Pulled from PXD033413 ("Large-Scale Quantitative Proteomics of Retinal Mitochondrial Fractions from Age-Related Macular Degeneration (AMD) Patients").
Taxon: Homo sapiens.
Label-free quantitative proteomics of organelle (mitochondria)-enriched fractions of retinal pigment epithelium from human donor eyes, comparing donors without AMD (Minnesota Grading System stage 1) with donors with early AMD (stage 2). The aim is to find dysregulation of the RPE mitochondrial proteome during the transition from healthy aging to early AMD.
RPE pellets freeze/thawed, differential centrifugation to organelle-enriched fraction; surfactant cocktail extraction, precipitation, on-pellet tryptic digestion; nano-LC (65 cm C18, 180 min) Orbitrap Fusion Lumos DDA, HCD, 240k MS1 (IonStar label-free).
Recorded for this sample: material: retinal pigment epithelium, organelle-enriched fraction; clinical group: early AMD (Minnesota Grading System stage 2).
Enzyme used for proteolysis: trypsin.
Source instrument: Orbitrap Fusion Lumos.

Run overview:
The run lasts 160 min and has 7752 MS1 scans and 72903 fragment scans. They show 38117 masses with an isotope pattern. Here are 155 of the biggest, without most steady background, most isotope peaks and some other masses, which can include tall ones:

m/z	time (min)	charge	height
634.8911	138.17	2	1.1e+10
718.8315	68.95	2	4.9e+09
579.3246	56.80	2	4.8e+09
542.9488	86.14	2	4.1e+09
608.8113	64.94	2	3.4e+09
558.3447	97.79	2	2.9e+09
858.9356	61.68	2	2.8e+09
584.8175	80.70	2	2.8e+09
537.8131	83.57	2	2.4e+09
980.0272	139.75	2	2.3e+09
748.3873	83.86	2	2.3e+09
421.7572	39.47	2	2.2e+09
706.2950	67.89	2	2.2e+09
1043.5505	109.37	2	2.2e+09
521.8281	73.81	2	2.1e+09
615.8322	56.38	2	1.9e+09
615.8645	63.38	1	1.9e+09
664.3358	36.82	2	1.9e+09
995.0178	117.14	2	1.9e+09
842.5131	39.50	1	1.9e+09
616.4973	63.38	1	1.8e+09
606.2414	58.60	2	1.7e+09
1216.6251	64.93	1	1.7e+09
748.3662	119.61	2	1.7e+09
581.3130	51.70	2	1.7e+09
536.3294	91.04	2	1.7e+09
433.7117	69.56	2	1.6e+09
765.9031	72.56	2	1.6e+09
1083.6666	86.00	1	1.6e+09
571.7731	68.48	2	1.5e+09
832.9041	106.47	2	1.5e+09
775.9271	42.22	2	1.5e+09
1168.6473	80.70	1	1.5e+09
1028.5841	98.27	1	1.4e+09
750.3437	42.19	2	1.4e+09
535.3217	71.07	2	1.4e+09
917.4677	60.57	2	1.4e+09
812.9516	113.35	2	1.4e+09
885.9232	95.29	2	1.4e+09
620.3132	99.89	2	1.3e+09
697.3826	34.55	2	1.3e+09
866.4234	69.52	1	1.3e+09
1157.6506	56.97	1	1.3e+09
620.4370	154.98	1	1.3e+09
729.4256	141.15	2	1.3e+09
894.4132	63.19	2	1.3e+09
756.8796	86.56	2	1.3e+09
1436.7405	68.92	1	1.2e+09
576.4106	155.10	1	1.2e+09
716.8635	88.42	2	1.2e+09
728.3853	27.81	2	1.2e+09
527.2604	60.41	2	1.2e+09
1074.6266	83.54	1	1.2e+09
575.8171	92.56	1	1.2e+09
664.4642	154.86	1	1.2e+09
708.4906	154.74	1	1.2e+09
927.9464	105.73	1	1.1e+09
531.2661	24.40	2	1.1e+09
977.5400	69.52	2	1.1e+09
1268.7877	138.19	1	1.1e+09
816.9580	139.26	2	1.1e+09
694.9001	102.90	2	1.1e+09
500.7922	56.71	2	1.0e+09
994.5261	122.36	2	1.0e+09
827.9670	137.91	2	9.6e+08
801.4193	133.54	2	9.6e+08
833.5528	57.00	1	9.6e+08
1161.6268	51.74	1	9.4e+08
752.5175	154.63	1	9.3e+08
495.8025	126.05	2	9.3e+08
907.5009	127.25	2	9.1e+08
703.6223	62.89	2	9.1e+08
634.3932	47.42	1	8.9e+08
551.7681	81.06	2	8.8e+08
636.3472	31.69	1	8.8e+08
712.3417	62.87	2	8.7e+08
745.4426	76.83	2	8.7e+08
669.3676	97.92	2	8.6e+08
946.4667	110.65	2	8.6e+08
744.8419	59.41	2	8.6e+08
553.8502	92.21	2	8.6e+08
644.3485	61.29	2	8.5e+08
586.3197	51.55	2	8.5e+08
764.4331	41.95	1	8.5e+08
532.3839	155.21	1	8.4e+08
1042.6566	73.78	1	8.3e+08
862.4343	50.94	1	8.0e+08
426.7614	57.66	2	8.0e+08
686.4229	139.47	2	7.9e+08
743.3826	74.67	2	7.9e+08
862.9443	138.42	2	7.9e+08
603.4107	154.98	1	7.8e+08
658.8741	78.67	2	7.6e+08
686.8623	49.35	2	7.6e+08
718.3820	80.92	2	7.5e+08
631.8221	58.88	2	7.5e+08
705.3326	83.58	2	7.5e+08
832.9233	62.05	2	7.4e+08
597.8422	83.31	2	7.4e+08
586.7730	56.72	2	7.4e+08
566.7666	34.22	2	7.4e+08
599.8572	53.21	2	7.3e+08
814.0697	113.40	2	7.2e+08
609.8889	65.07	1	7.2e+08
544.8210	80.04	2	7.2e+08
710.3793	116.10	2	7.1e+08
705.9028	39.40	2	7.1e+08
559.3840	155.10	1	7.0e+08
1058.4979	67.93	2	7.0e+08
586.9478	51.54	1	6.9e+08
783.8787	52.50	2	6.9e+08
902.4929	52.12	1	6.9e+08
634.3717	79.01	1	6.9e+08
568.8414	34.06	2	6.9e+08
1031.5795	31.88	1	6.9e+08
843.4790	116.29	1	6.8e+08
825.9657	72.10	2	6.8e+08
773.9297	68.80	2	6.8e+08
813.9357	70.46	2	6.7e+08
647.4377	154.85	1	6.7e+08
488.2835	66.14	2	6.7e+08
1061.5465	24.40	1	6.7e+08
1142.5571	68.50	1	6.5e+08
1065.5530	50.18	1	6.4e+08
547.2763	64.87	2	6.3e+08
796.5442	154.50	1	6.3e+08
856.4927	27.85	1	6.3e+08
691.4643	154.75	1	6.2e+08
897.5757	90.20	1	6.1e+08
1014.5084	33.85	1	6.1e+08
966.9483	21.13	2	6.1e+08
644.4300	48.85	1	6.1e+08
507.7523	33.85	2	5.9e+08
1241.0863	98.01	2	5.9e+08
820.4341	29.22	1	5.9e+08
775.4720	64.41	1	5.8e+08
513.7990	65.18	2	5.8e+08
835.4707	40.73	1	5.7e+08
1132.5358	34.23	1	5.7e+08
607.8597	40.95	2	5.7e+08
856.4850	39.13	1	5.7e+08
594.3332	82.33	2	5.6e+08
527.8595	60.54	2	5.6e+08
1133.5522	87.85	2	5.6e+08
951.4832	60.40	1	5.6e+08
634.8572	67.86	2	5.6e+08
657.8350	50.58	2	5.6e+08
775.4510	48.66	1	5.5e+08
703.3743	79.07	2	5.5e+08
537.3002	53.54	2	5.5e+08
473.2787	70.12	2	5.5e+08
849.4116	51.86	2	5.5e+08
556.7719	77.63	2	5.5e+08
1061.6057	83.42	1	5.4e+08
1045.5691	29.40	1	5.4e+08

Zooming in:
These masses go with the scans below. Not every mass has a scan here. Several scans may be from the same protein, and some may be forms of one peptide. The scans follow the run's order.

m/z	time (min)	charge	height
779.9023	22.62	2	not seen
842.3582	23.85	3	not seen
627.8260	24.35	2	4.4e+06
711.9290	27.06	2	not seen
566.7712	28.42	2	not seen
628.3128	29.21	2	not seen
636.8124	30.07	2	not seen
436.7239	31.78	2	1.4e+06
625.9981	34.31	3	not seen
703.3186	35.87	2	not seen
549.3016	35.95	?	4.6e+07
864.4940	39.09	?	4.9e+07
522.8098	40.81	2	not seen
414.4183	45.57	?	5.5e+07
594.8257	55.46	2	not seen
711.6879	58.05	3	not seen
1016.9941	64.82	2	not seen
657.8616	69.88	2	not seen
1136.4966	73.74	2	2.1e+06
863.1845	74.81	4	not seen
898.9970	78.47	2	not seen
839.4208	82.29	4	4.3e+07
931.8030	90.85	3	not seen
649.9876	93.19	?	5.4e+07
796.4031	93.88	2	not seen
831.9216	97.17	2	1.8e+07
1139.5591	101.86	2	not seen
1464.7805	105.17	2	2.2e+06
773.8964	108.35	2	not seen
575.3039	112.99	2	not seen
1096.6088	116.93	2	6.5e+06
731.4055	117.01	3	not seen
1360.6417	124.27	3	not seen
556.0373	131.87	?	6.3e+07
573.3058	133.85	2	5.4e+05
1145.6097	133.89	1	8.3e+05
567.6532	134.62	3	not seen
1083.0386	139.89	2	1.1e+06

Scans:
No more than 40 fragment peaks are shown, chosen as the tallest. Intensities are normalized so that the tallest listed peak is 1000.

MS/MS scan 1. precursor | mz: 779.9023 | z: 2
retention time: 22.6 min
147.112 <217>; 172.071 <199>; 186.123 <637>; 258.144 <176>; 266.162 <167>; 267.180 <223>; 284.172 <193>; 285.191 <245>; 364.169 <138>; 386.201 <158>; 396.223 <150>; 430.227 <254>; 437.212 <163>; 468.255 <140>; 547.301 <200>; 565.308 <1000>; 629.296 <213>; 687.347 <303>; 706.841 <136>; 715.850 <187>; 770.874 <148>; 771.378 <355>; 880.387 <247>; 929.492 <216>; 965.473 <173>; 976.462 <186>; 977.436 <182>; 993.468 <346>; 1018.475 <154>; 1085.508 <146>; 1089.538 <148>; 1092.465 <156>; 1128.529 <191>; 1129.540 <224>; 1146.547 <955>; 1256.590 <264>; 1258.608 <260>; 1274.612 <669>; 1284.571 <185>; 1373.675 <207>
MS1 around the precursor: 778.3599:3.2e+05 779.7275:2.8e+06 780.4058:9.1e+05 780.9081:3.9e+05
Annotated peaks: 147.112 y(1) | 186.123 b(2) | 258.144 y(2)-H2O | 267.180 b(3)-H2O | 285.191 b(3) | 396.223 b(4)-NH3 | 430.227 y(4) | 629.296 y(11)-NH3++ | 687.347 y(12)++ | 706.841 b(13)++ | 771.378 prec-NH3++ | 929.492 y(8) | 1089.538 y(9) | 1128.529 y(10)-H2O | 1129.540 y(10)-NH3 | 1146.547 y(10) | 1256.590 y(11)-H2O | 1274.612 y(11) | 1373.675 y(12)
Best candidate: GKVQGC[Carbamidomethyl]ETLRPGEK
Probability correct: 99%
Apparently also in the isolation window: GNIETNHNLPPSHK (2+, m/z 779.39): 172.071 b(2) | 284.172 y(2) | 468.255 y(4) | 565.308 y(5) | 880.387 b(8) | 993.468 b(9)

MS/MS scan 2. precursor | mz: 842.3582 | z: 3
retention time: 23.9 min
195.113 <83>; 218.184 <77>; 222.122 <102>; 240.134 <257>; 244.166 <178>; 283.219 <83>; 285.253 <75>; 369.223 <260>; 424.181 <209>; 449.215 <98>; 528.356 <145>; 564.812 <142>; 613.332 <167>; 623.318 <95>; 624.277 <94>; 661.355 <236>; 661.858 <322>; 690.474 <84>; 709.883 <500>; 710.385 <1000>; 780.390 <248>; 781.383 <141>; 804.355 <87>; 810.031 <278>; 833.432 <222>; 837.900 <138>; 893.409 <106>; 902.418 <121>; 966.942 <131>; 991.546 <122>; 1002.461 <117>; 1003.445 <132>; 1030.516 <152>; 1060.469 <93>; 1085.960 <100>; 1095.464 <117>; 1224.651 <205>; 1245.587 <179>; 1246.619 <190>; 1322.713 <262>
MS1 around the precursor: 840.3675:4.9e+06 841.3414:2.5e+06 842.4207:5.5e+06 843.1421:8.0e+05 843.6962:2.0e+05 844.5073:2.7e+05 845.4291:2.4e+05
Annotated peaks: no assignments
Best candidate: none found

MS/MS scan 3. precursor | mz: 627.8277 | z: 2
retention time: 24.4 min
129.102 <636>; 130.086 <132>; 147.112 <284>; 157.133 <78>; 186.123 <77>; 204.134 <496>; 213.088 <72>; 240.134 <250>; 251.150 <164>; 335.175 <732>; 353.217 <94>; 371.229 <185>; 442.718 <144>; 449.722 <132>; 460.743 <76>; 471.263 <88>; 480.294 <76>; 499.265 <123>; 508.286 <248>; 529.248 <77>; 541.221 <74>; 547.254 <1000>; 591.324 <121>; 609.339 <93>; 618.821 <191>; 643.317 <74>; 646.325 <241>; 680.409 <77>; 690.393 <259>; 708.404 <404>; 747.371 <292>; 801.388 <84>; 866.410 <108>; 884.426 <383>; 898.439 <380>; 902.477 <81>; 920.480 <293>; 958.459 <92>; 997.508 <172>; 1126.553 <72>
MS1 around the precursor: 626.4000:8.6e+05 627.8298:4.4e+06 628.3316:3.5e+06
Annotated peaks: 129.102 y(1)-H2O | 130.086 y(1)-NH3 | 147.112 y(1) | 186.123 y(2)-H2O | 204.134 y(2) | 213.088 int PD | 240.134 b(2)-H2O | 251.150 int IH | 335.175 y(3) | 353.217 b(3)-H2O | 371.229 b(3) | 442.718 y(8)++ | 460.743 b(8)++ | 480.294 a(4) | 499.265 y(9)++ | 508.286 b(4) | 529.248 y(5)-H2O | 547.254 y(5) | 591.324 b(5)-H2O | 609.339 b(5) | 618.821 prec-H2O++ | 646.325 y(6) | 680.409 a(6) | 690.393 b(6)-H2O | 708.404 b(6) | 747.371 y(7) | 866.410 y(8)-H2O | 884.426 y(8) | 902.477 b(8)-H2O | 920.480 b(8) | 997.508 y(9) | 1126.553 y(10)
Best candidate: KEIHTVPDMGK
Probability correct: 99%

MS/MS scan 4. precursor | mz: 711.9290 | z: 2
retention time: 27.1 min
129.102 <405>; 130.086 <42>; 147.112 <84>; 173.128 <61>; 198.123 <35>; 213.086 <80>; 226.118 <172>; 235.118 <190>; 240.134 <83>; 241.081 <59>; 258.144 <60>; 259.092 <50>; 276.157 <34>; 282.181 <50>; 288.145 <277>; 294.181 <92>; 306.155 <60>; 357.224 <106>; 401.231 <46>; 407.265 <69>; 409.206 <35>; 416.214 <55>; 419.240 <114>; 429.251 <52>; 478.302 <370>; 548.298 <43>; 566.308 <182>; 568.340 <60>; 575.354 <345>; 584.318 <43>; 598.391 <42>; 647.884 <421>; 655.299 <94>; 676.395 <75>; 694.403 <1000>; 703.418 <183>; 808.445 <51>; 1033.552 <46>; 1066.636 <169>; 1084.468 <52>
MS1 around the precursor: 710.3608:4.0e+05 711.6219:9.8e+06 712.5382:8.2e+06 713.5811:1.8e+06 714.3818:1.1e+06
Annotated peaks: 129.102 y(1)-H2O | 130.086 y(1)-NH3 | 147.112 y(1) | 173.128 a(2) | 357.224 b(3) | 598.391 y(5) | 703.418 prec-NH3++ | 808.445 b(7)-NH3 | 1033.552 b(9)-NH3 | 1066.636 y(9)
Best candidate: SLRPQSRPQIIK
Probability correct: 90%

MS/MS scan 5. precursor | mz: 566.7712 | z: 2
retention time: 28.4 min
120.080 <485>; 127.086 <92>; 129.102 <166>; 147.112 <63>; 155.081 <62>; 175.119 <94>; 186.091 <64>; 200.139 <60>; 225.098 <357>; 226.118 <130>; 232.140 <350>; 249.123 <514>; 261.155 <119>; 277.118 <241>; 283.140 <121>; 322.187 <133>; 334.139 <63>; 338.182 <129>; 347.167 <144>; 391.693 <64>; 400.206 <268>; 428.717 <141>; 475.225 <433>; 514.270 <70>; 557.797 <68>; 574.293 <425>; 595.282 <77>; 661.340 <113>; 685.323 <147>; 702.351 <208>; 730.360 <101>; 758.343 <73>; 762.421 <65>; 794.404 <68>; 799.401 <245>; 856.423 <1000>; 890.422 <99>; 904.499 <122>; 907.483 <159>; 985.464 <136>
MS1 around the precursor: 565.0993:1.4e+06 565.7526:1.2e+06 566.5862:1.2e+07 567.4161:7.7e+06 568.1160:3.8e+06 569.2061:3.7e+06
Annotated peaks: 120.080 immonium F | 127.086 int GP-CO | 155.081 int GP | 175.119 y(1) | 226.118 int PQ | 232.140 y(2) | 249.123 a(2) | 277.118 b(2) | 283.140 int GPQ | 334.139 b(3) | 347.167 y(3) | 391.693 y(7)-NH3++ | 400.206 y(7)++ | 428.717 y(8)++ | 475.225 y(4) | 574.293 y(5) | 685.323 y(6)-NH3 | 702.351 y(6) | 799.401 y(7) | 856.423 y(8) | 985.464 y(9)
Best candidate: FEGPQVQDGR
Probability correct: 99%

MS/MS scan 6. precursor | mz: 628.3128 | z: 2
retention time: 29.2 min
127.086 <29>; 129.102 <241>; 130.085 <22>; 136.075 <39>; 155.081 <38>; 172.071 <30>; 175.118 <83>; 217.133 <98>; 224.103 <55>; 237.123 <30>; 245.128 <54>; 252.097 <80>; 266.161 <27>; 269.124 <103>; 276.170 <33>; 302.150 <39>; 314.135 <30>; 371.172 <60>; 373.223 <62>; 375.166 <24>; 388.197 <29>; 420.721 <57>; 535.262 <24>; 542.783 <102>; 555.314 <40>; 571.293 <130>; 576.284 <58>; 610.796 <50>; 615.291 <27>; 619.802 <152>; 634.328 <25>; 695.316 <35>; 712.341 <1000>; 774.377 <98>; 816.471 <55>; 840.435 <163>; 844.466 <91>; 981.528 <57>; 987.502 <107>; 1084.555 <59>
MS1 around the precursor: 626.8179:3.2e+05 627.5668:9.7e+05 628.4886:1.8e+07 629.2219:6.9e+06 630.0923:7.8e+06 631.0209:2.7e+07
Annotated peaks: 127.086 int GP-CO | 136.075 immonium Y | 155.081 int GP | 172.071 b(2) | 175.118 y(1) | 217.133 int PF-CO | 245.128 int PF | 252.097 b(3)-NH3 | 269.124 b(3) | 276.170 int FK | 302.150 int GPF | 373.223 int PFK | 375.166 int PNY | 420.721 y(6)++ | 542.783 y(8)++ | 571.293 y(9)++ | 615.291 y(4) | 619.802 prec-NH3++ | 695.316 y(5)-NH3 | 712.341 y(5) | 840.435 y(6) | 987.502 y(7) | 1084.555 y(8)
Best candidate: NGPFKPNYYR
Probability correct: 99%

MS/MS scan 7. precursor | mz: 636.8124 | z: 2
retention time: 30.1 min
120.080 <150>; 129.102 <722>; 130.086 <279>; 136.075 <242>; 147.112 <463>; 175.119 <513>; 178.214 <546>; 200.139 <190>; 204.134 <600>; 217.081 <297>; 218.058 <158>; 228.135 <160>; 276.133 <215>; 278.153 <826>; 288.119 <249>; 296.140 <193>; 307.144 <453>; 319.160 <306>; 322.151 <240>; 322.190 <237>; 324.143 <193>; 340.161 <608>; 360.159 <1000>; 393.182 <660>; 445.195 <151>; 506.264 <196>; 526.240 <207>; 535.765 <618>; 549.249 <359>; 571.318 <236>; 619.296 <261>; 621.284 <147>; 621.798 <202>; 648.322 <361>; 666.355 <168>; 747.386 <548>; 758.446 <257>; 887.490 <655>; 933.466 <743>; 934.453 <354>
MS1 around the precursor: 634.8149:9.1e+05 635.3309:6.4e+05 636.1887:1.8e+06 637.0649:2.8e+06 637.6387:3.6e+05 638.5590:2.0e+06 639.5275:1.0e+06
Annotated peaks: 129.102 y(1)-H2O | 130.086 y(1)-NH3 | 147.112 y(1) | 204.134 y(2) | 319.160 y(3) | 322.151 b(3)-H2O | 340.161 b(3) | 445.195 int VTED | 526.240 b(4) | 535.765 y(9)++ | 549.249 y(5) | 648.322 y(6) | 747.386 y(7) | 933.466 y(8)
Best candidate: TTHWVVTEDGK
Probability correct: 99%

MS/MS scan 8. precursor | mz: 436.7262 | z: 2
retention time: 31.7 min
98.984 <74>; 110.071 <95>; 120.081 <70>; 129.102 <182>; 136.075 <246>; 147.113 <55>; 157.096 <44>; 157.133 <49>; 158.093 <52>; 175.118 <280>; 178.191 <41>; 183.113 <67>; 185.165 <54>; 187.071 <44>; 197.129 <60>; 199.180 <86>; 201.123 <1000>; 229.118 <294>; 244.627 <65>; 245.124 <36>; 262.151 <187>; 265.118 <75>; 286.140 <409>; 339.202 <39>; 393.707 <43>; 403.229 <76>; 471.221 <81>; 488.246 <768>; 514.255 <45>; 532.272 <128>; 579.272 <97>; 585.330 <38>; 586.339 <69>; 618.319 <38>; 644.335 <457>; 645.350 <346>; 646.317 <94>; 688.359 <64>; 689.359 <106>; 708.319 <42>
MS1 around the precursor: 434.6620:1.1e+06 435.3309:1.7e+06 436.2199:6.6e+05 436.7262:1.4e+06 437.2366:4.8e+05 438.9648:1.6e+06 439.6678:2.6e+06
Annotated peaks: 129.102 int GV-CO | 157.096 int GV | 158.093 y(1)-NH3 | 175.118 y(1) | 197.129 int VP | 201.123 a(2) | 229.118 b(2) | 244.627 y(4)++ | 245.124 y(2)-NH3 | 262.151 y(2) | 286.140 b(3) | 471.221 y(4)-NH3 | 488.246 y(4) | 644.335 y(6)
Best candidate: DLGVPESR
Probability correct: 99%

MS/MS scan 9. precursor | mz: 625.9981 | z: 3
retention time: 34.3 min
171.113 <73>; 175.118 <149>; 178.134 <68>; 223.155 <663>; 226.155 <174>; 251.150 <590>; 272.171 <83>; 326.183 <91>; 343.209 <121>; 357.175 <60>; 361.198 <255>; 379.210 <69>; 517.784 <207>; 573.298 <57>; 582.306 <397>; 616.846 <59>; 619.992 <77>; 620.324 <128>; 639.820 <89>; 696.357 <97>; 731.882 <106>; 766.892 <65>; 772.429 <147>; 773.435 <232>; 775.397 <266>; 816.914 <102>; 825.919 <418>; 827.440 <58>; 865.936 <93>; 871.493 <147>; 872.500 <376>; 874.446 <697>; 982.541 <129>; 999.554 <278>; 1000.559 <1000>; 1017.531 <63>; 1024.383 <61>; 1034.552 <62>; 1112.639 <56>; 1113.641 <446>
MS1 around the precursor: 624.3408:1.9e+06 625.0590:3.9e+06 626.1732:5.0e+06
Annotated peaks: 175.118 y(1) | 226.155 b(2) | 272.171 y(2) | 357.175 int PTSA | 517.784 y(8)++ | 573.298 y(9)-H2O++ | 582.306 y(9)++ | 619.992 prec-H2O+++ | 620.324 prec-NH3+++ | 639.820 y(10)++ | 696.357 y(11)++ | 731.882 y(12)++ | 775.397 y(13)++ | 816.914 y(14)-H2O++ | 825.919 y(14)++ | 865.936 y(15)-NH3++ | 874.446 y(15)++ | 1017.531 y(8)-NH3
Best candidate: KPTSALDEPVSHWRPR
Probability correct: 99%

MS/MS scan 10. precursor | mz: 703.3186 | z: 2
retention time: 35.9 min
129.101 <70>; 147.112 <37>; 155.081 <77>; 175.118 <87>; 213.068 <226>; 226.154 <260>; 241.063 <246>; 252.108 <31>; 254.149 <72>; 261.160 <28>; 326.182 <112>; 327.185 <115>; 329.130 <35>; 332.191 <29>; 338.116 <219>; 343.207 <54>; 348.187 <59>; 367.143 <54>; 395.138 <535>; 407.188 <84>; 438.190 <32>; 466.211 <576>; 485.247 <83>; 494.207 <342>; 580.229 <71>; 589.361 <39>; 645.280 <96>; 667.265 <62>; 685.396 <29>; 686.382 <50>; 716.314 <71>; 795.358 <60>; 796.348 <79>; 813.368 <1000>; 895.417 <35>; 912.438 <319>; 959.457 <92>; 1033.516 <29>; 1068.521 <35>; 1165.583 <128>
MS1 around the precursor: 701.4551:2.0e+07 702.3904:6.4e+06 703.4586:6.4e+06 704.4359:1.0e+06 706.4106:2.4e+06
Annotated peaks: 129.101 y(1)-H2O | 147.112 y(1) | 155.081 int PG | 213.068 a(2) | 241.063 b(2) | 252.108 int HN | 254.149 int PGV | 329.130 int PAC[Carbamidomethyl] | 338.116 b(3) | 348.187 y(3) | 367.143 a(4) | 395.138 b(4) | 407.188 y(7)++ | 466.211 a(5) | 485.247 y(4) | 494.207 b(5) | 580.229 int PAC[Carbamidomethyl]HN | 645.280 y(5) | 667.265 int PAC[Carbamidomethyl]HNS | 716.314 y(6) | 795.358 y(7)-H2O | 796.348 y(7)-NH3 | 813.368 y(7) | 895.417 y(8)-NH3 | 912.438 y(8) | 1068.521 y(10) | 1165.583 y(11)
Best candidate: C[Pyro-carbamidomethyl]PPGVVPAC[Carbamidomethyl]HNSK
Probability correct: 75%
Other possibilities: something else (confidence 25%)

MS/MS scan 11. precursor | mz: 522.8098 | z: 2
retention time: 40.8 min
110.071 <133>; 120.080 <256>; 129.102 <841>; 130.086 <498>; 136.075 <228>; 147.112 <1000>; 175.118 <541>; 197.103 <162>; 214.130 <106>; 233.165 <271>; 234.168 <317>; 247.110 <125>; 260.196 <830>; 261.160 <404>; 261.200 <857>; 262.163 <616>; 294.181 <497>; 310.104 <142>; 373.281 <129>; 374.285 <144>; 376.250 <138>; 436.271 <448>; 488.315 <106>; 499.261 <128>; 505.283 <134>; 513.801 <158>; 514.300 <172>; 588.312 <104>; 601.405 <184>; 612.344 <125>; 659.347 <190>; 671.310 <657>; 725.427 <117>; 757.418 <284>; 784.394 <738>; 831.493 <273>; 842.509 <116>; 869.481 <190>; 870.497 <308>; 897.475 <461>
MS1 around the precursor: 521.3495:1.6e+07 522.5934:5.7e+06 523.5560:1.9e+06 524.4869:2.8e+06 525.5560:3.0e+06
Annotated peaks: 175.118 y(1) | 197.103 b(2)-NH3 | 214.130 b(2) | 488.315 y(4) | 513.801 prec-H2O++ | 514.300 prec-NH3++ | 601.405 y(5) | 757.418 b(7) | 831.493 y(7) | 842.509 a(8) | 870.497 b(8)
Best candidate: GRTELSLLR
Probability correct: 99%
Apparently also in the isolation window: GDNRLDLLK (2+, m/z 522.29): 147.112 y(1) | 260.196 y(2) | 373.281 y(3) | 671.310 b(6) | 784.394 b(7) | 897.475 b(8)

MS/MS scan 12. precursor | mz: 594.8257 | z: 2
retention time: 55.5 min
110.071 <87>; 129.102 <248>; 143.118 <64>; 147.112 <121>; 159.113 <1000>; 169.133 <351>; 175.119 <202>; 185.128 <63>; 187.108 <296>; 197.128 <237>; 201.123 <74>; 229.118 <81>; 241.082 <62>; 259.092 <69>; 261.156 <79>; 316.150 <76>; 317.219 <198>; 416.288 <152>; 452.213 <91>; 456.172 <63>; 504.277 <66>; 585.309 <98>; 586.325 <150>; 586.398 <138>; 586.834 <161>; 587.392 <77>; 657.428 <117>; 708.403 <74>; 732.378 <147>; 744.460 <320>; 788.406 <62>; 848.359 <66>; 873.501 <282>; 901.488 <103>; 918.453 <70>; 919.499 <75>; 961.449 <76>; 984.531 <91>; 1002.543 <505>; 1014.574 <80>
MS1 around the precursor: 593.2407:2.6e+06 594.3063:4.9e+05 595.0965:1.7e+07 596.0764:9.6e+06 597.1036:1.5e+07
Annotated peaks: 129.102 y(1)-H2O | 147.112 y(1) | 159.113 a(2) | 187.108 b(2) | 201.123 int VE-CO | 229.118 int VE | 241.082 int EE-H2O | 259.092 int EE | 316.150 b(3) | 317.219 y(3) | 416.288 y(4) | 586.398 y(6) | 657.428 y(7) | 744.460 y(8) | 873.501 y(9) | 984.531 y(10)-H2O | 1002.543 y(10)
Best candidate: SVEESAGLVGLK
Probability correct: 99%

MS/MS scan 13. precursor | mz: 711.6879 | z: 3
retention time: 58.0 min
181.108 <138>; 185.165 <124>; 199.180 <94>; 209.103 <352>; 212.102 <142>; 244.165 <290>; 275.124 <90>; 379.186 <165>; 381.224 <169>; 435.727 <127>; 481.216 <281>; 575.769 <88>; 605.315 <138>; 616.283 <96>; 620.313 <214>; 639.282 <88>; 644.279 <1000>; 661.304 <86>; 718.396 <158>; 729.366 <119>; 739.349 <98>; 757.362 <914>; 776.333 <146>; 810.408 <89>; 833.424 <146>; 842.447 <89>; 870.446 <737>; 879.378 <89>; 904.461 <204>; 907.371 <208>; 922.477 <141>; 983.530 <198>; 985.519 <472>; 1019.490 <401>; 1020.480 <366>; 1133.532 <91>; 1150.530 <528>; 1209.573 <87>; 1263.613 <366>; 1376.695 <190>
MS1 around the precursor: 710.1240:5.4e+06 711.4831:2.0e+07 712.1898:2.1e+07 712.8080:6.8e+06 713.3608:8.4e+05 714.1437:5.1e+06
Annotated peaks: 181.108 a(2) | 209.103 b(2) | 244.165 y(2) | 275.124 int HH | 379.186 b(7)++ | 381.224 y(3) | 435.727 b(8)++ | 481.216 b(5) | 575.769 y(10)++ | 605.315 y(5) | 616.283 a(6) | 644.279 b(6) | 718.396 y(6) | 729.366 a(7) | 739.349 b(7)-H2O | 757.362 b(7) | 833.424 y(7) | 842.447 a(8) | 870.446 b(8) | 904.461 y(8) | 983.530 b(9) | 1019.490 y(9) | 1150.530 y(10) | 1263.613 y(11) | 1376.695 y(12)
Best candidate: HATGNYIIIMDADLSHHPK
Probability correct: 99%

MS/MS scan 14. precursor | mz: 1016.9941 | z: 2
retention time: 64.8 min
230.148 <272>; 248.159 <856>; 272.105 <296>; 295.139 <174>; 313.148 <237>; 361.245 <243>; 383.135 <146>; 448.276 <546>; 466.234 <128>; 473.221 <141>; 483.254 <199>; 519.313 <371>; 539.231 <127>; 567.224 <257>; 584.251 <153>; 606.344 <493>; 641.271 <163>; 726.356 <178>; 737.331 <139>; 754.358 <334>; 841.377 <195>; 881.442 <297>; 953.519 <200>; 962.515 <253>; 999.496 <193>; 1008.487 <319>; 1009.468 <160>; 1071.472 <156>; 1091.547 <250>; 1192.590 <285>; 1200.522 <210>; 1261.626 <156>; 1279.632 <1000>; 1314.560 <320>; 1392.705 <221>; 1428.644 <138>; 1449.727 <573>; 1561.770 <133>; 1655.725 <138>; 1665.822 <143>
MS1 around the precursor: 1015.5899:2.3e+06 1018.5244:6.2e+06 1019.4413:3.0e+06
Annotated peaks: 230.148 y(2)-H2O | 248.159 y(2) | 272.105 b(2) | 295.139 int PSQ-H2O | 313.148 int PSQ | 361.245 y(3) | 448.276 y(4) | 483.254 int PSQGL | 519.313 y(5) | 567.224 b(5)-NH3 | 584.251 b(5) | 606.344 y(6) | 641.271 b(6) | 726.356 a(7) | 737.331 b(7)-NH3 | 754.358 b(7) | 841.377 b(8) | 881.442 y(17)++ | 962.515 y(9) | 1008.487 prec-NH3++ | 1071.472 b(10) | 1091.547 y(10) | 1192.590 y(11) | 1200.522 b(11) | 1261.626 y(12)-H2O | 1279.632 y(12) | 1314.560 b(12) | 1392.705 y(13) | 1449.727 y(14) | 1655.725 b(16)-NH3
Best candidate: C[Pyro-carbamidomethyl]KPSQGLSTEENLSASITK
Probability correct: 75%
Other possibilities: something else (confidence 25%)

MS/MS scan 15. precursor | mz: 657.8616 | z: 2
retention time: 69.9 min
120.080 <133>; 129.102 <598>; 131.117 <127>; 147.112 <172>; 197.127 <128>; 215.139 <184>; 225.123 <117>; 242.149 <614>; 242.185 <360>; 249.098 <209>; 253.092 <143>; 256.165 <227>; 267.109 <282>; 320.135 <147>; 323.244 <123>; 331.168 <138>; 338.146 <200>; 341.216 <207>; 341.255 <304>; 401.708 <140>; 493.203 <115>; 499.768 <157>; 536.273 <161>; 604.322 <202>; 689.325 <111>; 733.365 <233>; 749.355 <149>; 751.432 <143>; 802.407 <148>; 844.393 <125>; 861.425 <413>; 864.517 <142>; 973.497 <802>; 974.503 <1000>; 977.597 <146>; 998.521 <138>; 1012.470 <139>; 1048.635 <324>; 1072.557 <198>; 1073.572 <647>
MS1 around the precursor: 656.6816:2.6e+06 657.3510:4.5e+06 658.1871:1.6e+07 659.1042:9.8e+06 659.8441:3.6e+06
Annotated peaks: 225.123 b(2)-NH3 | 242.149 b(2) | 341.216 b(3) | 604.322 y(5) | 733.365 y(6) | 844.393 y(7)-NH3 | 861.425 y(7) | 974.503 y(8) | 1073.572 y(9)
Best candidate: LQVLQEGVLC[Carbamidomethyl]R
Probability correct: 99%
Apparently also in the isolation window: EHALLAYTLGVK (2+, m/z 657.87): 147.112 y(1) | 267.109 b(2) | 338.146 b(3) | 751.432 y(7) | 864.517 y(8) | 977.597 y(9) | 1048.635 y(10)

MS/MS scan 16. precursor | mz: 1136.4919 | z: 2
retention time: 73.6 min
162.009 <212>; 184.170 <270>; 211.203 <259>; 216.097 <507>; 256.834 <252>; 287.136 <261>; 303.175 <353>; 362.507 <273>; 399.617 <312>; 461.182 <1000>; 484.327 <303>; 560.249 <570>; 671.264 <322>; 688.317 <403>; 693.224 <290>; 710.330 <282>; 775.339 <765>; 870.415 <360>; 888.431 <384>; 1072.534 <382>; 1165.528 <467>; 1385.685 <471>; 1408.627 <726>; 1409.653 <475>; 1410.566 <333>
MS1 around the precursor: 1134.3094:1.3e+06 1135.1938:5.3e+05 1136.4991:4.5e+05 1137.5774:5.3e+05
Annotated peaks: 216.097 b(3) | 287.136 b(4) | 461.182 y(4) | 560.249 y(5) | 688.317 y(6) | 775.339 y(7) | 870.415 y(8)-H2O | 888.431 y(8) | 1165.528 y(10) | 1408.627 y(13)
Best candidate: TGGAYGEDLGADYNLSQVC[Carbamidomethyl]D[Dehydrated]GK
Probability correct: 40%
Other possibilities: something else (confidence 60%)

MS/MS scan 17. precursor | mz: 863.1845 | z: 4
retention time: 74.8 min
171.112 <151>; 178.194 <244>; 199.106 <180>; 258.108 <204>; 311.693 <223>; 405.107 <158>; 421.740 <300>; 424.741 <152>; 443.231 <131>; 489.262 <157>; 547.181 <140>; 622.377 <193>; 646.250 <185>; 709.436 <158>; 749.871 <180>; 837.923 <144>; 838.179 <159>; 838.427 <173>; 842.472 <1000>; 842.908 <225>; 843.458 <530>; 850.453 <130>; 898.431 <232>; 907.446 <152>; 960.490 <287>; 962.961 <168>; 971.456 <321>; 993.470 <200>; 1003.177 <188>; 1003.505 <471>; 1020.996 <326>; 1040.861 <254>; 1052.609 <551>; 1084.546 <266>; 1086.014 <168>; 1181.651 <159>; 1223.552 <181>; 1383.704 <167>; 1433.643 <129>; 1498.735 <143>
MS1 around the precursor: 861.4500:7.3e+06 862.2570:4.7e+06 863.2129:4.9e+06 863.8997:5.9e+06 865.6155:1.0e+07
Annotated peaks: 171.112 a(2) | 199.106 b(2) | 311.693 y(5)++ | 424.741 y(7)++ | 443.231 b(4) | 489.262 y(8)++ | 622.377 y(5) | 837.923 y(29)++++ | 838.179 y(29)++++ isotope | 838.427 y(29)++++ 2nd isotope | 850.453 y(22)+++ | 960.490 y(8)-NH3 | 1003.177 y(26)+++ | 1003.505 y(26)+++ isotope | 1040.861 y(27)+++ | 1084.546 y(28)+++
Best candidate: TPMLEDVDEGGIRPWHLVKPSDEPEPPRPR
Probability correct: 60%
Other possibilities: something else (confidence 40%)

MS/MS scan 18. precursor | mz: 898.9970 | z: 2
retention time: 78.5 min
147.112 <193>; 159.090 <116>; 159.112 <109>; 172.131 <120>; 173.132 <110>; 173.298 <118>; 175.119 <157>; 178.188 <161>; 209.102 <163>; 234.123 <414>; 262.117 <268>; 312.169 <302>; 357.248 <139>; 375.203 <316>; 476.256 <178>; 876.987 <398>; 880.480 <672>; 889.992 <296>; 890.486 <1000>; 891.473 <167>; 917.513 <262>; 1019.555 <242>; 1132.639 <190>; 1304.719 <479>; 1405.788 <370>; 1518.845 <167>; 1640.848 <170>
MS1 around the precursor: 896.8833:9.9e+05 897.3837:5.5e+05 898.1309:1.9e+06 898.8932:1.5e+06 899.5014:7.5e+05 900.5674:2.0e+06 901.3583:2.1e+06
Annotated peaks: 175.119 y(1) | 234.123 a(2) | 262.117 b(2) | 312.169 y(3)-NH3 | 375.203 b(3) | 476.256 b(4) | 880.480 y(8) | 889.992 prec-H2O++ | 890.486 prec-NH3++ | 917.513 b(8) | 1019.555 y(9)-NH3 | 1132.639 y(10)-NH3 | 1304.719 b(12)-NH3 | 1405.788 y(13)-NH3 | 1518.845 y(14)-NH3
Best candidate: NFLTTAIRPHGIFGPR
Probability correct: 90%

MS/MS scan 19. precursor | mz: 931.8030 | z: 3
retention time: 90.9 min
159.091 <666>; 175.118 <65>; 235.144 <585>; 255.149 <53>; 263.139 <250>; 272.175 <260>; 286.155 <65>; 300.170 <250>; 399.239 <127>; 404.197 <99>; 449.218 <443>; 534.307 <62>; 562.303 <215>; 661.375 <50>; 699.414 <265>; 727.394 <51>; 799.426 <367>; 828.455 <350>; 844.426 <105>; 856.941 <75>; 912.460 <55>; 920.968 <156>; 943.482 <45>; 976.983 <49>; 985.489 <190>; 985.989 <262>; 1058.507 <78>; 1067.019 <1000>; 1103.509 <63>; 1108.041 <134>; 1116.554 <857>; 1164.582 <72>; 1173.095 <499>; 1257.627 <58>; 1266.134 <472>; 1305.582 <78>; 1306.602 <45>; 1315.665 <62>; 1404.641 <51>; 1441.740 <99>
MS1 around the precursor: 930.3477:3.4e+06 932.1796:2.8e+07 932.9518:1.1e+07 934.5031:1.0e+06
Annotated peaks: 159.091 immonium W | 175.118 y(1) | 235.144 a(2) | 263.139 b(2) | 272.175 int WL-CO | 286.155 int VW | 300.170 int WL | 399.239 int VWL | 449.218 b(3) | 534.307 a(4) | 562.303 b(4) | 661.375 b(5) | 699.414 y(6) | 799.426 y(13)++ | 828.455 y(7) | 844.426 y(20)+++ | 856.941 y(14)++ | 912.460 y(15)-NH3++ | 920.968 y(15)++ | 943.482 y(8) | 976.983 y(16)-NH3++ | 985.489 y(16)++ | 985.989 y(16)++ isotope | 1058.507 y(17)-NH3++ | 1067.019 y(17)++ | 1103.509 y(9) | 1108.041 y(18)-NH3++ | 1116.554 y(18)++ | 1164.582 y(19)-NH3++ | 1173.095 y(19)++ | 1257.627 y(20)-NH3++ | 1266.134 y(20)++ | 1315.665 y(21)++ | 1441.740 y(12)
Best candidate: YVWLVYEQDRPLKC[Carbamidomethyl]DEPILSNR
Probability correct: 99%

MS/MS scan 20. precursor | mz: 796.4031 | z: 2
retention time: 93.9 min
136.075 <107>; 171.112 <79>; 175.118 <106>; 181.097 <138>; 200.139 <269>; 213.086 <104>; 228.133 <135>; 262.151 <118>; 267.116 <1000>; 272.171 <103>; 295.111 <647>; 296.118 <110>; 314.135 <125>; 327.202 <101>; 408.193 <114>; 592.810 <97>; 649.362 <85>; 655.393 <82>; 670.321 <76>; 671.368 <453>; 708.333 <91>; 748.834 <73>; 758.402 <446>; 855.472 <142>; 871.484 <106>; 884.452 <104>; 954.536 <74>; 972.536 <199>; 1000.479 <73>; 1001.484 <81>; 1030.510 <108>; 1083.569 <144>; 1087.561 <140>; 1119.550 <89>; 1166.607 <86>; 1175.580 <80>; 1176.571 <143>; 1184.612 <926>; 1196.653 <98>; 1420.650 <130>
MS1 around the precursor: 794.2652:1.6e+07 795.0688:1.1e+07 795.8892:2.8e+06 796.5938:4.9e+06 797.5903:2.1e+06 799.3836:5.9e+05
Annotated peaks: 136.075 immonium Y | 213.086 int PD | 267.116 a(2) | 295.111 b(2) | 314.135 int PDT | 408.193 b(3) | 592.810 y(11)++ | 671.368 y(6) | 758.402 y(7) | 871.484 y(8) | 972.536 y(9) | 1000.479 b(9)-H2O | 1001.484 b(9)-H2O isotope | 1087.561 y(10) | 1166.607 y(11)-H2O | 1184.612 y(11)
Best candidate: MYLPDTLSPADQLK
Probability correct: 99%

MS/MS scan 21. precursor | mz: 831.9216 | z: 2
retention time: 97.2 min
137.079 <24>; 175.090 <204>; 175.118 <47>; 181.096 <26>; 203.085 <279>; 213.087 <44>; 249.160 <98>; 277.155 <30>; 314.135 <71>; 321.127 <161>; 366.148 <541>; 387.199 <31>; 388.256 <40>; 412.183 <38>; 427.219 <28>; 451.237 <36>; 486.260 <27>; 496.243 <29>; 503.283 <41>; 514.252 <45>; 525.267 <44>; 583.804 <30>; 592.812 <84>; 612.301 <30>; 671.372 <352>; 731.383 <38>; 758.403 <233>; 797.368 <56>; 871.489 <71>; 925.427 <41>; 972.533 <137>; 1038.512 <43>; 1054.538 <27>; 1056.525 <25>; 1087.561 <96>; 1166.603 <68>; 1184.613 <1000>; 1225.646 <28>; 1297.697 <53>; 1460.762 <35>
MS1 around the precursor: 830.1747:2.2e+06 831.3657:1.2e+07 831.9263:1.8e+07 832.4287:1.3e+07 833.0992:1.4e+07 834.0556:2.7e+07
Relative to scan 20, the neutral mass is about 71.04 Da heavier. Shared peaks include that scan's y(6), y(7), y(8), y(9), y(10), y(11) and y(11)++. Moved by the same mass: that scan's b(2) to 366.148 (b(3) here).
Annotated peaks: 175.090 a(2) | 203.085 b(2) | 213.087 int PD | 249.160 int YL-CO | 277.155 int YL | 314.135 int PDT | 366.148 b(3) | 388.256 y(3) | 412.183 int PADQ | 427.219 int LPDT | 486.260 y(4)-NH3 | 503.283 y(4) | 514.252 int PDTLS | 525.267 int PADQL | 583.804 y(11)-H2O++ | 592.812 y(11)++ | 671.372 y(6) | 758.403 y(7) | 871.489 y(8) | 972.533 y(9) | 1087.561 y(10) | 1166.603 y(11)-H2O | 1184.613 y(11) | 1297.697 y(12) | 1460.762 y(13)
Best candidate: AMYLPDTLSPADQLK
Probability correct: 99%

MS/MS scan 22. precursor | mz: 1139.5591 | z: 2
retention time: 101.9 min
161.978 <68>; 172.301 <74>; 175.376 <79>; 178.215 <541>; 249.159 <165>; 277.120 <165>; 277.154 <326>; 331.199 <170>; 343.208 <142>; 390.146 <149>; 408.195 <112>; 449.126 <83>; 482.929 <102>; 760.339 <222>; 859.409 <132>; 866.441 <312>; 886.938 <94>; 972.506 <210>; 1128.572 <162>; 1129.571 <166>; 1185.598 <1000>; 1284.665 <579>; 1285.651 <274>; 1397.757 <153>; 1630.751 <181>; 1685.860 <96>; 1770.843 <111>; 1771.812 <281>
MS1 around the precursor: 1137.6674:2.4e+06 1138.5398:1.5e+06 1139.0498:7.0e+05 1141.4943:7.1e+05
Annotated peaks: 343.208 y(3) | 449.126 int C[Carbamidomethyl]C[Carbamidomethyl]Q | 760.339 y(6) | 859.409 y(7) | 972.506 y(8) | 1128.572 y(10) | 1129.571 y(10) isotope | 1185.598 y(11) | 1284.665 y(12) | 1397.757 y(13) | 1685.860 y(15)
Best candidate: VLGYC[Carbamidomethyl]C[Carbamidomethyl]QLVGGVLVEQC[Carbamidomethyl]PAR
Probability correct: 90%

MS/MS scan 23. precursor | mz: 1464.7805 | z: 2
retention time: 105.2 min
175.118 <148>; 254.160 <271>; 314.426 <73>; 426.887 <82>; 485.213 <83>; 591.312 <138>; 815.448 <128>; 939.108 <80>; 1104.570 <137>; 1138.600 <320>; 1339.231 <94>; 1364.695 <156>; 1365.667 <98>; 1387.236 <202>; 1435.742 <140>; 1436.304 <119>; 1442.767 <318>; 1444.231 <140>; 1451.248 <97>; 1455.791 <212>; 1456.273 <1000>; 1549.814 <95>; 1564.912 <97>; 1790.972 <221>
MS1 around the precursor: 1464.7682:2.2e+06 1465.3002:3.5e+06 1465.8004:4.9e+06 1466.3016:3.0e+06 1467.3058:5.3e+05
Annotated peaks: 175.118 y(1) | 254.160 b(2) | 815.448 b(8) | 1138.600 b(11) | 1364.695 b(13) | 1435.742 b(14) | 1455.791 prec-H2O++ | 1456.273 prec-NH3++ | 1790.972 y(16)
Best candidate: RPPPAPAQPPEPEALPTIYVVTPTYAR
Probability correct: 60%
Other possibilities: something else (confidence 40%)

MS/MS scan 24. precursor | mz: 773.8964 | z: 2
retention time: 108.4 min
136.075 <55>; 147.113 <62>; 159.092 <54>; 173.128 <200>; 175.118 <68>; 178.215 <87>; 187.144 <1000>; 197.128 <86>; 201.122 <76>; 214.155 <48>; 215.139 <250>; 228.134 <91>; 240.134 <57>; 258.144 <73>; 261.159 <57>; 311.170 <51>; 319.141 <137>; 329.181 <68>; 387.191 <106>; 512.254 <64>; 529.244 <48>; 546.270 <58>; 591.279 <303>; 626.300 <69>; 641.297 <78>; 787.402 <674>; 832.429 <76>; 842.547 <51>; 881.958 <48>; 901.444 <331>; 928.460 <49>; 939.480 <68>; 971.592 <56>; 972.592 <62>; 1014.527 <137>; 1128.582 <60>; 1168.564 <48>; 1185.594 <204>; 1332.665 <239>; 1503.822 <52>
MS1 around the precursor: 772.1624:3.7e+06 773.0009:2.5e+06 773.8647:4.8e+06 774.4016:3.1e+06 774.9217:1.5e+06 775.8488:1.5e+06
Annotated peaks: 147.113 y(1) | 159.092 immonium W | 187.144 a(2) | 197.128 b(2)-H2O | 215.139 b(2) | 228.134 int NL | 258.144 y(2)-H2O | 261.159 int IF | 311.170 int NPV | 319.141 int FGN | 387.191 y(3)-H2O | 512.254 int PVWE | 591.279 y(4) | 641.297 int PVWEE | 787.402 y(6) | 901.444 y(7) | 1014.527 y(8) | 1128.582 y(9) | 1168.564 y(10)-NH3 | 1185.594 y(10) | 1332.665 y(11)
Best candidate: TIFGNLNPVWEEK
Probability correct: 99%

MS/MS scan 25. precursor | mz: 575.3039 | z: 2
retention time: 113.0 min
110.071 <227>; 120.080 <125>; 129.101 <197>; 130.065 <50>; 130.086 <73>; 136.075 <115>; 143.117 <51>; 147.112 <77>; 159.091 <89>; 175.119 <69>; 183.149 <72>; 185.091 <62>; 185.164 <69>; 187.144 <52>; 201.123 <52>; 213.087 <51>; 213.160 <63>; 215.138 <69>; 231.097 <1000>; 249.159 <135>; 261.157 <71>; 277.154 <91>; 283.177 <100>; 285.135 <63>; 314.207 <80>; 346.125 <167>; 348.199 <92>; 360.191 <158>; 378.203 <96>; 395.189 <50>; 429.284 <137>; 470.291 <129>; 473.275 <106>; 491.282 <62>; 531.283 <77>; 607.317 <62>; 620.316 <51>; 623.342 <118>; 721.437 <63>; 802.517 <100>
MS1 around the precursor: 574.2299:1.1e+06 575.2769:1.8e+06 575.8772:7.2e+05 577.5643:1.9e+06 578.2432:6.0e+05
Annotated peaks: 136.075 immonium Y | 185.164 int LV-CO | 187.144 int TL-CO | 213.087 y(2)-H2O | 213.160 int LV | 215.138 int TL | 231.097 y(2) | 249.159 a(2) | 277.154 b(2) | 314.207 int TLV | 346.125 y(3) | 360.191 b(3)-H2O | 378.203 b(3) | 473.275 b(4)-H2O | 491.282 b(4)
Best candidate: LYTLVLTDPD
Probability correct: 99%

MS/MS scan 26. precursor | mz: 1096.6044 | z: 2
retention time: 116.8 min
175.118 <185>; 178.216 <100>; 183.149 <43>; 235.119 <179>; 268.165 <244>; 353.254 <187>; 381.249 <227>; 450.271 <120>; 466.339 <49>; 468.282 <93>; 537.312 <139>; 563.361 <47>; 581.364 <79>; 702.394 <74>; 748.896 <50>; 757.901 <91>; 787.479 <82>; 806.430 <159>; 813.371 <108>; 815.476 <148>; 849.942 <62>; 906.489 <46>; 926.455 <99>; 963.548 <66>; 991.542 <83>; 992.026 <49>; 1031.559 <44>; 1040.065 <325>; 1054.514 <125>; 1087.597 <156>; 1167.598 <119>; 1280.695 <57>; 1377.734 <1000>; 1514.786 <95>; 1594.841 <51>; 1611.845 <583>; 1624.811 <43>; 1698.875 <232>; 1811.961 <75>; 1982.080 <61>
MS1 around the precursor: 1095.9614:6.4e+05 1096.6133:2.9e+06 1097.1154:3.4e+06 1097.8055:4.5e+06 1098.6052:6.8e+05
Annotated peaks: 175.118 y(1) | 183.149 a(2) | 235.119 int PH | 268.165 b(3) | 353.254 a(4) | 381.249 b(4) | 468.282 int PGLLS | 581.364 b(6) | 748.896 y(13)-H2O++ | 757.901 y(13)++ | 787.479 a(8) | 806.430 y(14)++ | 813.371 y(7) | 815.476 b(8) | 849.942 y(15)++ | 906.489 y(16)++ | 926.455 y(8) | 991.542 y(18)++ | 1040.065 y(19)++ | 1054.514 y(9) | 1087.597 prec-H2O++ | 1167.598 y(10) | 1377.734 y(12) | 1514.786 y(13) | 1611.845 y(14) | 1698.875 y(15) | 1811.961 y(16) | 1982.080 y(18)
Best candidate: IPGLLSPHPLLQLSYTATDR
Probability correct: 99%

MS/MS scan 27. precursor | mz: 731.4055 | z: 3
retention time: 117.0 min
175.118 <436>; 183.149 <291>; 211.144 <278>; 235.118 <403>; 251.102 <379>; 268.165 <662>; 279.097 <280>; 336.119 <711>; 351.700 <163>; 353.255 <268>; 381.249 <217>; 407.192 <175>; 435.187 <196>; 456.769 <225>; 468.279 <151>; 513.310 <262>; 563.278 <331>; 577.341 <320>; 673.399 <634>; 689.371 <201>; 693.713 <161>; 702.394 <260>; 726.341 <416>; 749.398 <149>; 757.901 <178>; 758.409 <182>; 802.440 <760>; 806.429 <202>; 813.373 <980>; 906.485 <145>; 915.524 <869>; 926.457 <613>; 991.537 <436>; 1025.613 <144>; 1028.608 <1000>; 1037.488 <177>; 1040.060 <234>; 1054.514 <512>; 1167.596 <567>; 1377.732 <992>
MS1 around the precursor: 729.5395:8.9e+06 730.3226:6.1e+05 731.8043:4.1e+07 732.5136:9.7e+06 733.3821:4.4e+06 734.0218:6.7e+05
The same neutral mass as scan 26, in a different charge state and at about the same time. Recurring here: that scan's y(9), y(10), y(12), y(13)++, y(14)++, y(16)++, y(18)++ and y(19)++.
Annotated peaks: 175.118 y(1) | 183.149 a(2) | 211.144 b(2) | 235.118 int PH | 251.102 int SY | 268.165 b(3) | 353.255 a(4) | 381.249 b(4) | 407.192 y(7)++ | 456.769 b(9)++ | 468.279 int PGLLS | 513.310 b(10)++ | 563.278 y(5) | 689.371 y(12)++ | 693.713 y(19)+++ | 726.341 y(6) | 757.901 y(13)++ | 758.409 y(13)++ isotope | 806.429 y(14)++ | 813.373 y(7) | 906.485 y(16)++ | 926.457 y(8) | 991.537 y(18)++ | 1025.613 b(10) | 1037.488 y(9)-NH3 | 1040.060 y(19)++ | 1054.514 y(9) | 1167.596 y(10) | 1377.732 y(12)
Best candidate: IPGLLSPHPLLQLSYTATDR
Probability correct: 99%
Apparently also in the isolation window: DYGVLLEGSGLALR (2+, m/z 731.90): 279.097 b(2) | 336.119 b(3) | 435.187 b(4) | 673.399 y(7) | 802.440 y(8) | 915.524 y(9) | 1028.608 y(10)

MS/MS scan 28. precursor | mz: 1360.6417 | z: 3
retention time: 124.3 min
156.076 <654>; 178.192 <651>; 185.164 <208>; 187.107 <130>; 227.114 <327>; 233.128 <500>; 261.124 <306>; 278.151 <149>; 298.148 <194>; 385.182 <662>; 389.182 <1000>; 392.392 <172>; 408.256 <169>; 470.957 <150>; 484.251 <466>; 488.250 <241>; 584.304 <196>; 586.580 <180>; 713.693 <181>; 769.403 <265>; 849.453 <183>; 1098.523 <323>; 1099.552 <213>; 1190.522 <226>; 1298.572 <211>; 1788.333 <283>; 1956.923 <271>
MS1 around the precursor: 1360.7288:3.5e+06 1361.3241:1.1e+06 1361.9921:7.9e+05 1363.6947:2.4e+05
Annotated peaks: no assignments
Best candidate: no confident match

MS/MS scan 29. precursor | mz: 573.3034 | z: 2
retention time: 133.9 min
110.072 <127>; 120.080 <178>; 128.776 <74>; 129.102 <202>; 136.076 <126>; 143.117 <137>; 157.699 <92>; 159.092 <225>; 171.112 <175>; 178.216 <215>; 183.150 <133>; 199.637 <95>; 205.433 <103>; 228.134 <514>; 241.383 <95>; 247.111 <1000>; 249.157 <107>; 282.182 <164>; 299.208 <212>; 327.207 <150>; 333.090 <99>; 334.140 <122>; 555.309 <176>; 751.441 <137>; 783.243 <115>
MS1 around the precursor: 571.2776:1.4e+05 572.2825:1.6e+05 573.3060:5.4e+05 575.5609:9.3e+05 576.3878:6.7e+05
Annotated peaks: 120.080 immonium F | 143.117 a(2) | 171.112 b(2) | 228.134 b(3) | 247.111 y(2) | 282.182 int PAL | 299.208 a(4) | 327.207 b(4) | 334.140 y(3)
Best candidate: AVGVPALGFSPM
Probability correct: 85%
Other possibilities: something else (confidence 15%)

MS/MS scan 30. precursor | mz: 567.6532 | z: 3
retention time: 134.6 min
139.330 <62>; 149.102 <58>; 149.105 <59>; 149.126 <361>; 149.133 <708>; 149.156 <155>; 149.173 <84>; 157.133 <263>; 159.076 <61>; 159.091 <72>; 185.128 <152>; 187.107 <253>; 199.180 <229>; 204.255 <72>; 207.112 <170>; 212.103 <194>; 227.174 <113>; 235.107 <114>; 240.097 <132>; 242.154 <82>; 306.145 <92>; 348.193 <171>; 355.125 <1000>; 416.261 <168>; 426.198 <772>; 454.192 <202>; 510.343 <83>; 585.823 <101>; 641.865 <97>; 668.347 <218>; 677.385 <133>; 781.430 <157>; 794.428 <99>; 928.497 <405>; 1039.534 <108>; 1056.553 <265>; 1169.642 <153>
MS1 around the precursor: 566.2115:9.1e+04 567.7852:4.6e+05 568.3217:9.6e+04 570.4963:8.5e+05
Annotated peaks: 157.133 a(2) | 185.128 b(2) | 306.145 int AYA | 348.193 b(3) | 416.261 y(3) | 641.865 y(10)++ | 668.347 y(5) | 677.385 y(11)++ | 781.430 y(6) | 794.428 y(13)++ | 928.497 y(7) | 1039.534 y(8)-NH3 | 1056.553 y(8) | 1169.642 y(9)
Best candidate: LAYAIIQFLHDQLR
Probability correct: 99%

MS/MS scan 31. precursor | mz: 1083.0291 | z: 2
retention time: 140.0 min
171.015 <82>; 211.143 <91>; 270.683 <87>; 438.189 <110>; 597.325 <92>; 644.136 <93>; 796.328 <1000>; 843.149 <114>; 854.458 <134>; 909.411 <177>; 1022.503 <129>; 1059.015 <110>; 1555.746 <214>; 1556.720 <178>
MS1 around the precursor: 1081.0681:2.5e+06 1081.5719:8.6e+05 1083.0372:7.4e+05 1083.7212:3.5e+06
Annotated peaks: 211.143 int PL | 796.328 y(7) | 909.411 y(8) | 1022.503 y(9) | 1555.746 y(13)
Best candidate: NEGPLVYIQEIIPGGDC[Carbamidomethyl]YK
Probability correct: 60%
Other possibilities: something else (confidence 40%)

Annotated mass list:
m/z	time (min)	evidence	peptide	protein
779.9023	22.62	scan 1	GKVQGC[Carbamidomethyl]ETLRPGEK	SEMA4A
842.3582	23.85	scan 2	unlabelled	-
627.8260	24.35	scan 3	KEIHTVPDMGK	PTPA
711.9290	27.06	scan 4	SLRPQSRPQIIK	SEMA4A
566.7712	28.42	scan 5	FEGPQVQDGR	B3GAT3
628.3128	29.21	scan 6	NGPFKPNYYR	AHCYL2 (or a close relative)
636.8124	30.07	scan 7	TTHWVVTEDGK	TTC17
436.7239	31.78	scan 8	DLGVPESR	PLXNB1
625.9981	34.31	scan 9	KPTSALDEPVSHWRPR	CLPTM1L
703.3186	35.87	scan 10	C[Pyro-carbamidomethyl]PPGVVPAC[Carbamidomethyl]HNSK (uncertain)	FASN, if the peptide is right
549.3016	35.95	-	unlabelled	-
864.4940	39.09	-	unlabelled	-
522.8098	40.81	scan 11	GRTELSLLR	TAPT1
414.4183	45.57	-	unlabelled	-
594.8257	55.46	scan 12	SVEESAGLVGLK	FMC1
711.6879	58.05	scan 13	HATGNYIIIMDADLSHHPK	DPM1
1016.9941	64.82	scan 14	C[Pyro-carbamidomethyl]KPSQGLSTEENLSASITK (uncertain)	TAPT1, if the peptide is right
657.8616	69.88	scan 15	LQVLQEGVLC[Carbamidomethyl]R	RHBDD3
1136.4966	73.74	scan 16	TGGAYGEDLGADYNLSQVC[Carbamidomethyl]D[Dehydrated]GK (only a guess)	FASN, if the peptide is right
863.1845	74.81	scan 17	TPMLEDVDEGGIRPWHLVKPSDEPEPPRPR (uncertain)	PLXNB1, if the peptide is right
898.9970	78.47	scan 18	NFLTTAIRPHGIFGPR	NSDHL
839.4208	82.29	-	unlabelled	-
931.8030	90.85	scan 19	YVWLVYEQDRPLKC[Carbamidomethyl]DEPILSNR	PEBP1
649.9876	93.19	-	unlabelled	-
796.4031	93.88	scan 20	MYLPDTLSPADQLK	LETM1
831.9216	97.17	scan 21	AMYLPDTLSPADQLK	LETM1
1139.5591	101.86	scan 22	VLGYC[Carbamidomethyl]C[Carbamidomethyl]QLVGGVLVEQC[Carbamidomethyl]PAR	PEX11G
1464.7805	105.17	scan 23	RPPPAPAQPPEPEALPTIYVVTPTYAR (uncertain)	B3GAT3, if the peptide is right
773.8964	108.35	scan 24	TIFGNLNPVWEEK	UNC13B
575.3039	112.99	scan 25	LYTLVLTDPD	PEBP1
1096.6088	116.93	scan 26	IPGLLSPHPLLQLSYTATDR	FASN
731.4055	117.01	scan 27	IPGLLSPHPLLQLSYTATDR	FASN
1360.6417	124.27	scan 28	unlabelled	-
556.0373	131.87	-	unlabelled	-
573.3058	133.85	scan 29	AVGVPALGFSPM	ACY1
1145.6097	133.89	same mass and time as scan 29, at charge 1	AVGVPALGFSPM	ACY1
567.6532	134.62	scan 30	LAYAIIQFLHDQLR	SGTA
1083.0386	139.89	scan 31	NEGPLVYIQEIIPGGDC[Carbamidomethyl]YK (uncertain)	STXBP4, if the peptide is right

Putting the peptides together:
- Scans 1 and 4: 2 peptides of Semaphorin-4A (SEMA4A, Q9H3S1). These scans cover residues 555-566 and 714-727 of its 761 residues.
- Scans 19 and 25: 2 peptides of Phosphatidylethanolamine-binding protein 1 (PEBP1, P30086). These scans cover residues 63-72 and 120-141 of its 187 residues.
- Scans 20 and 21: 2 peptides of Mitochondrial proton/calcium exchanger protein (LETM1, O95202). These scans cover residues 420-434 of its 739 residues.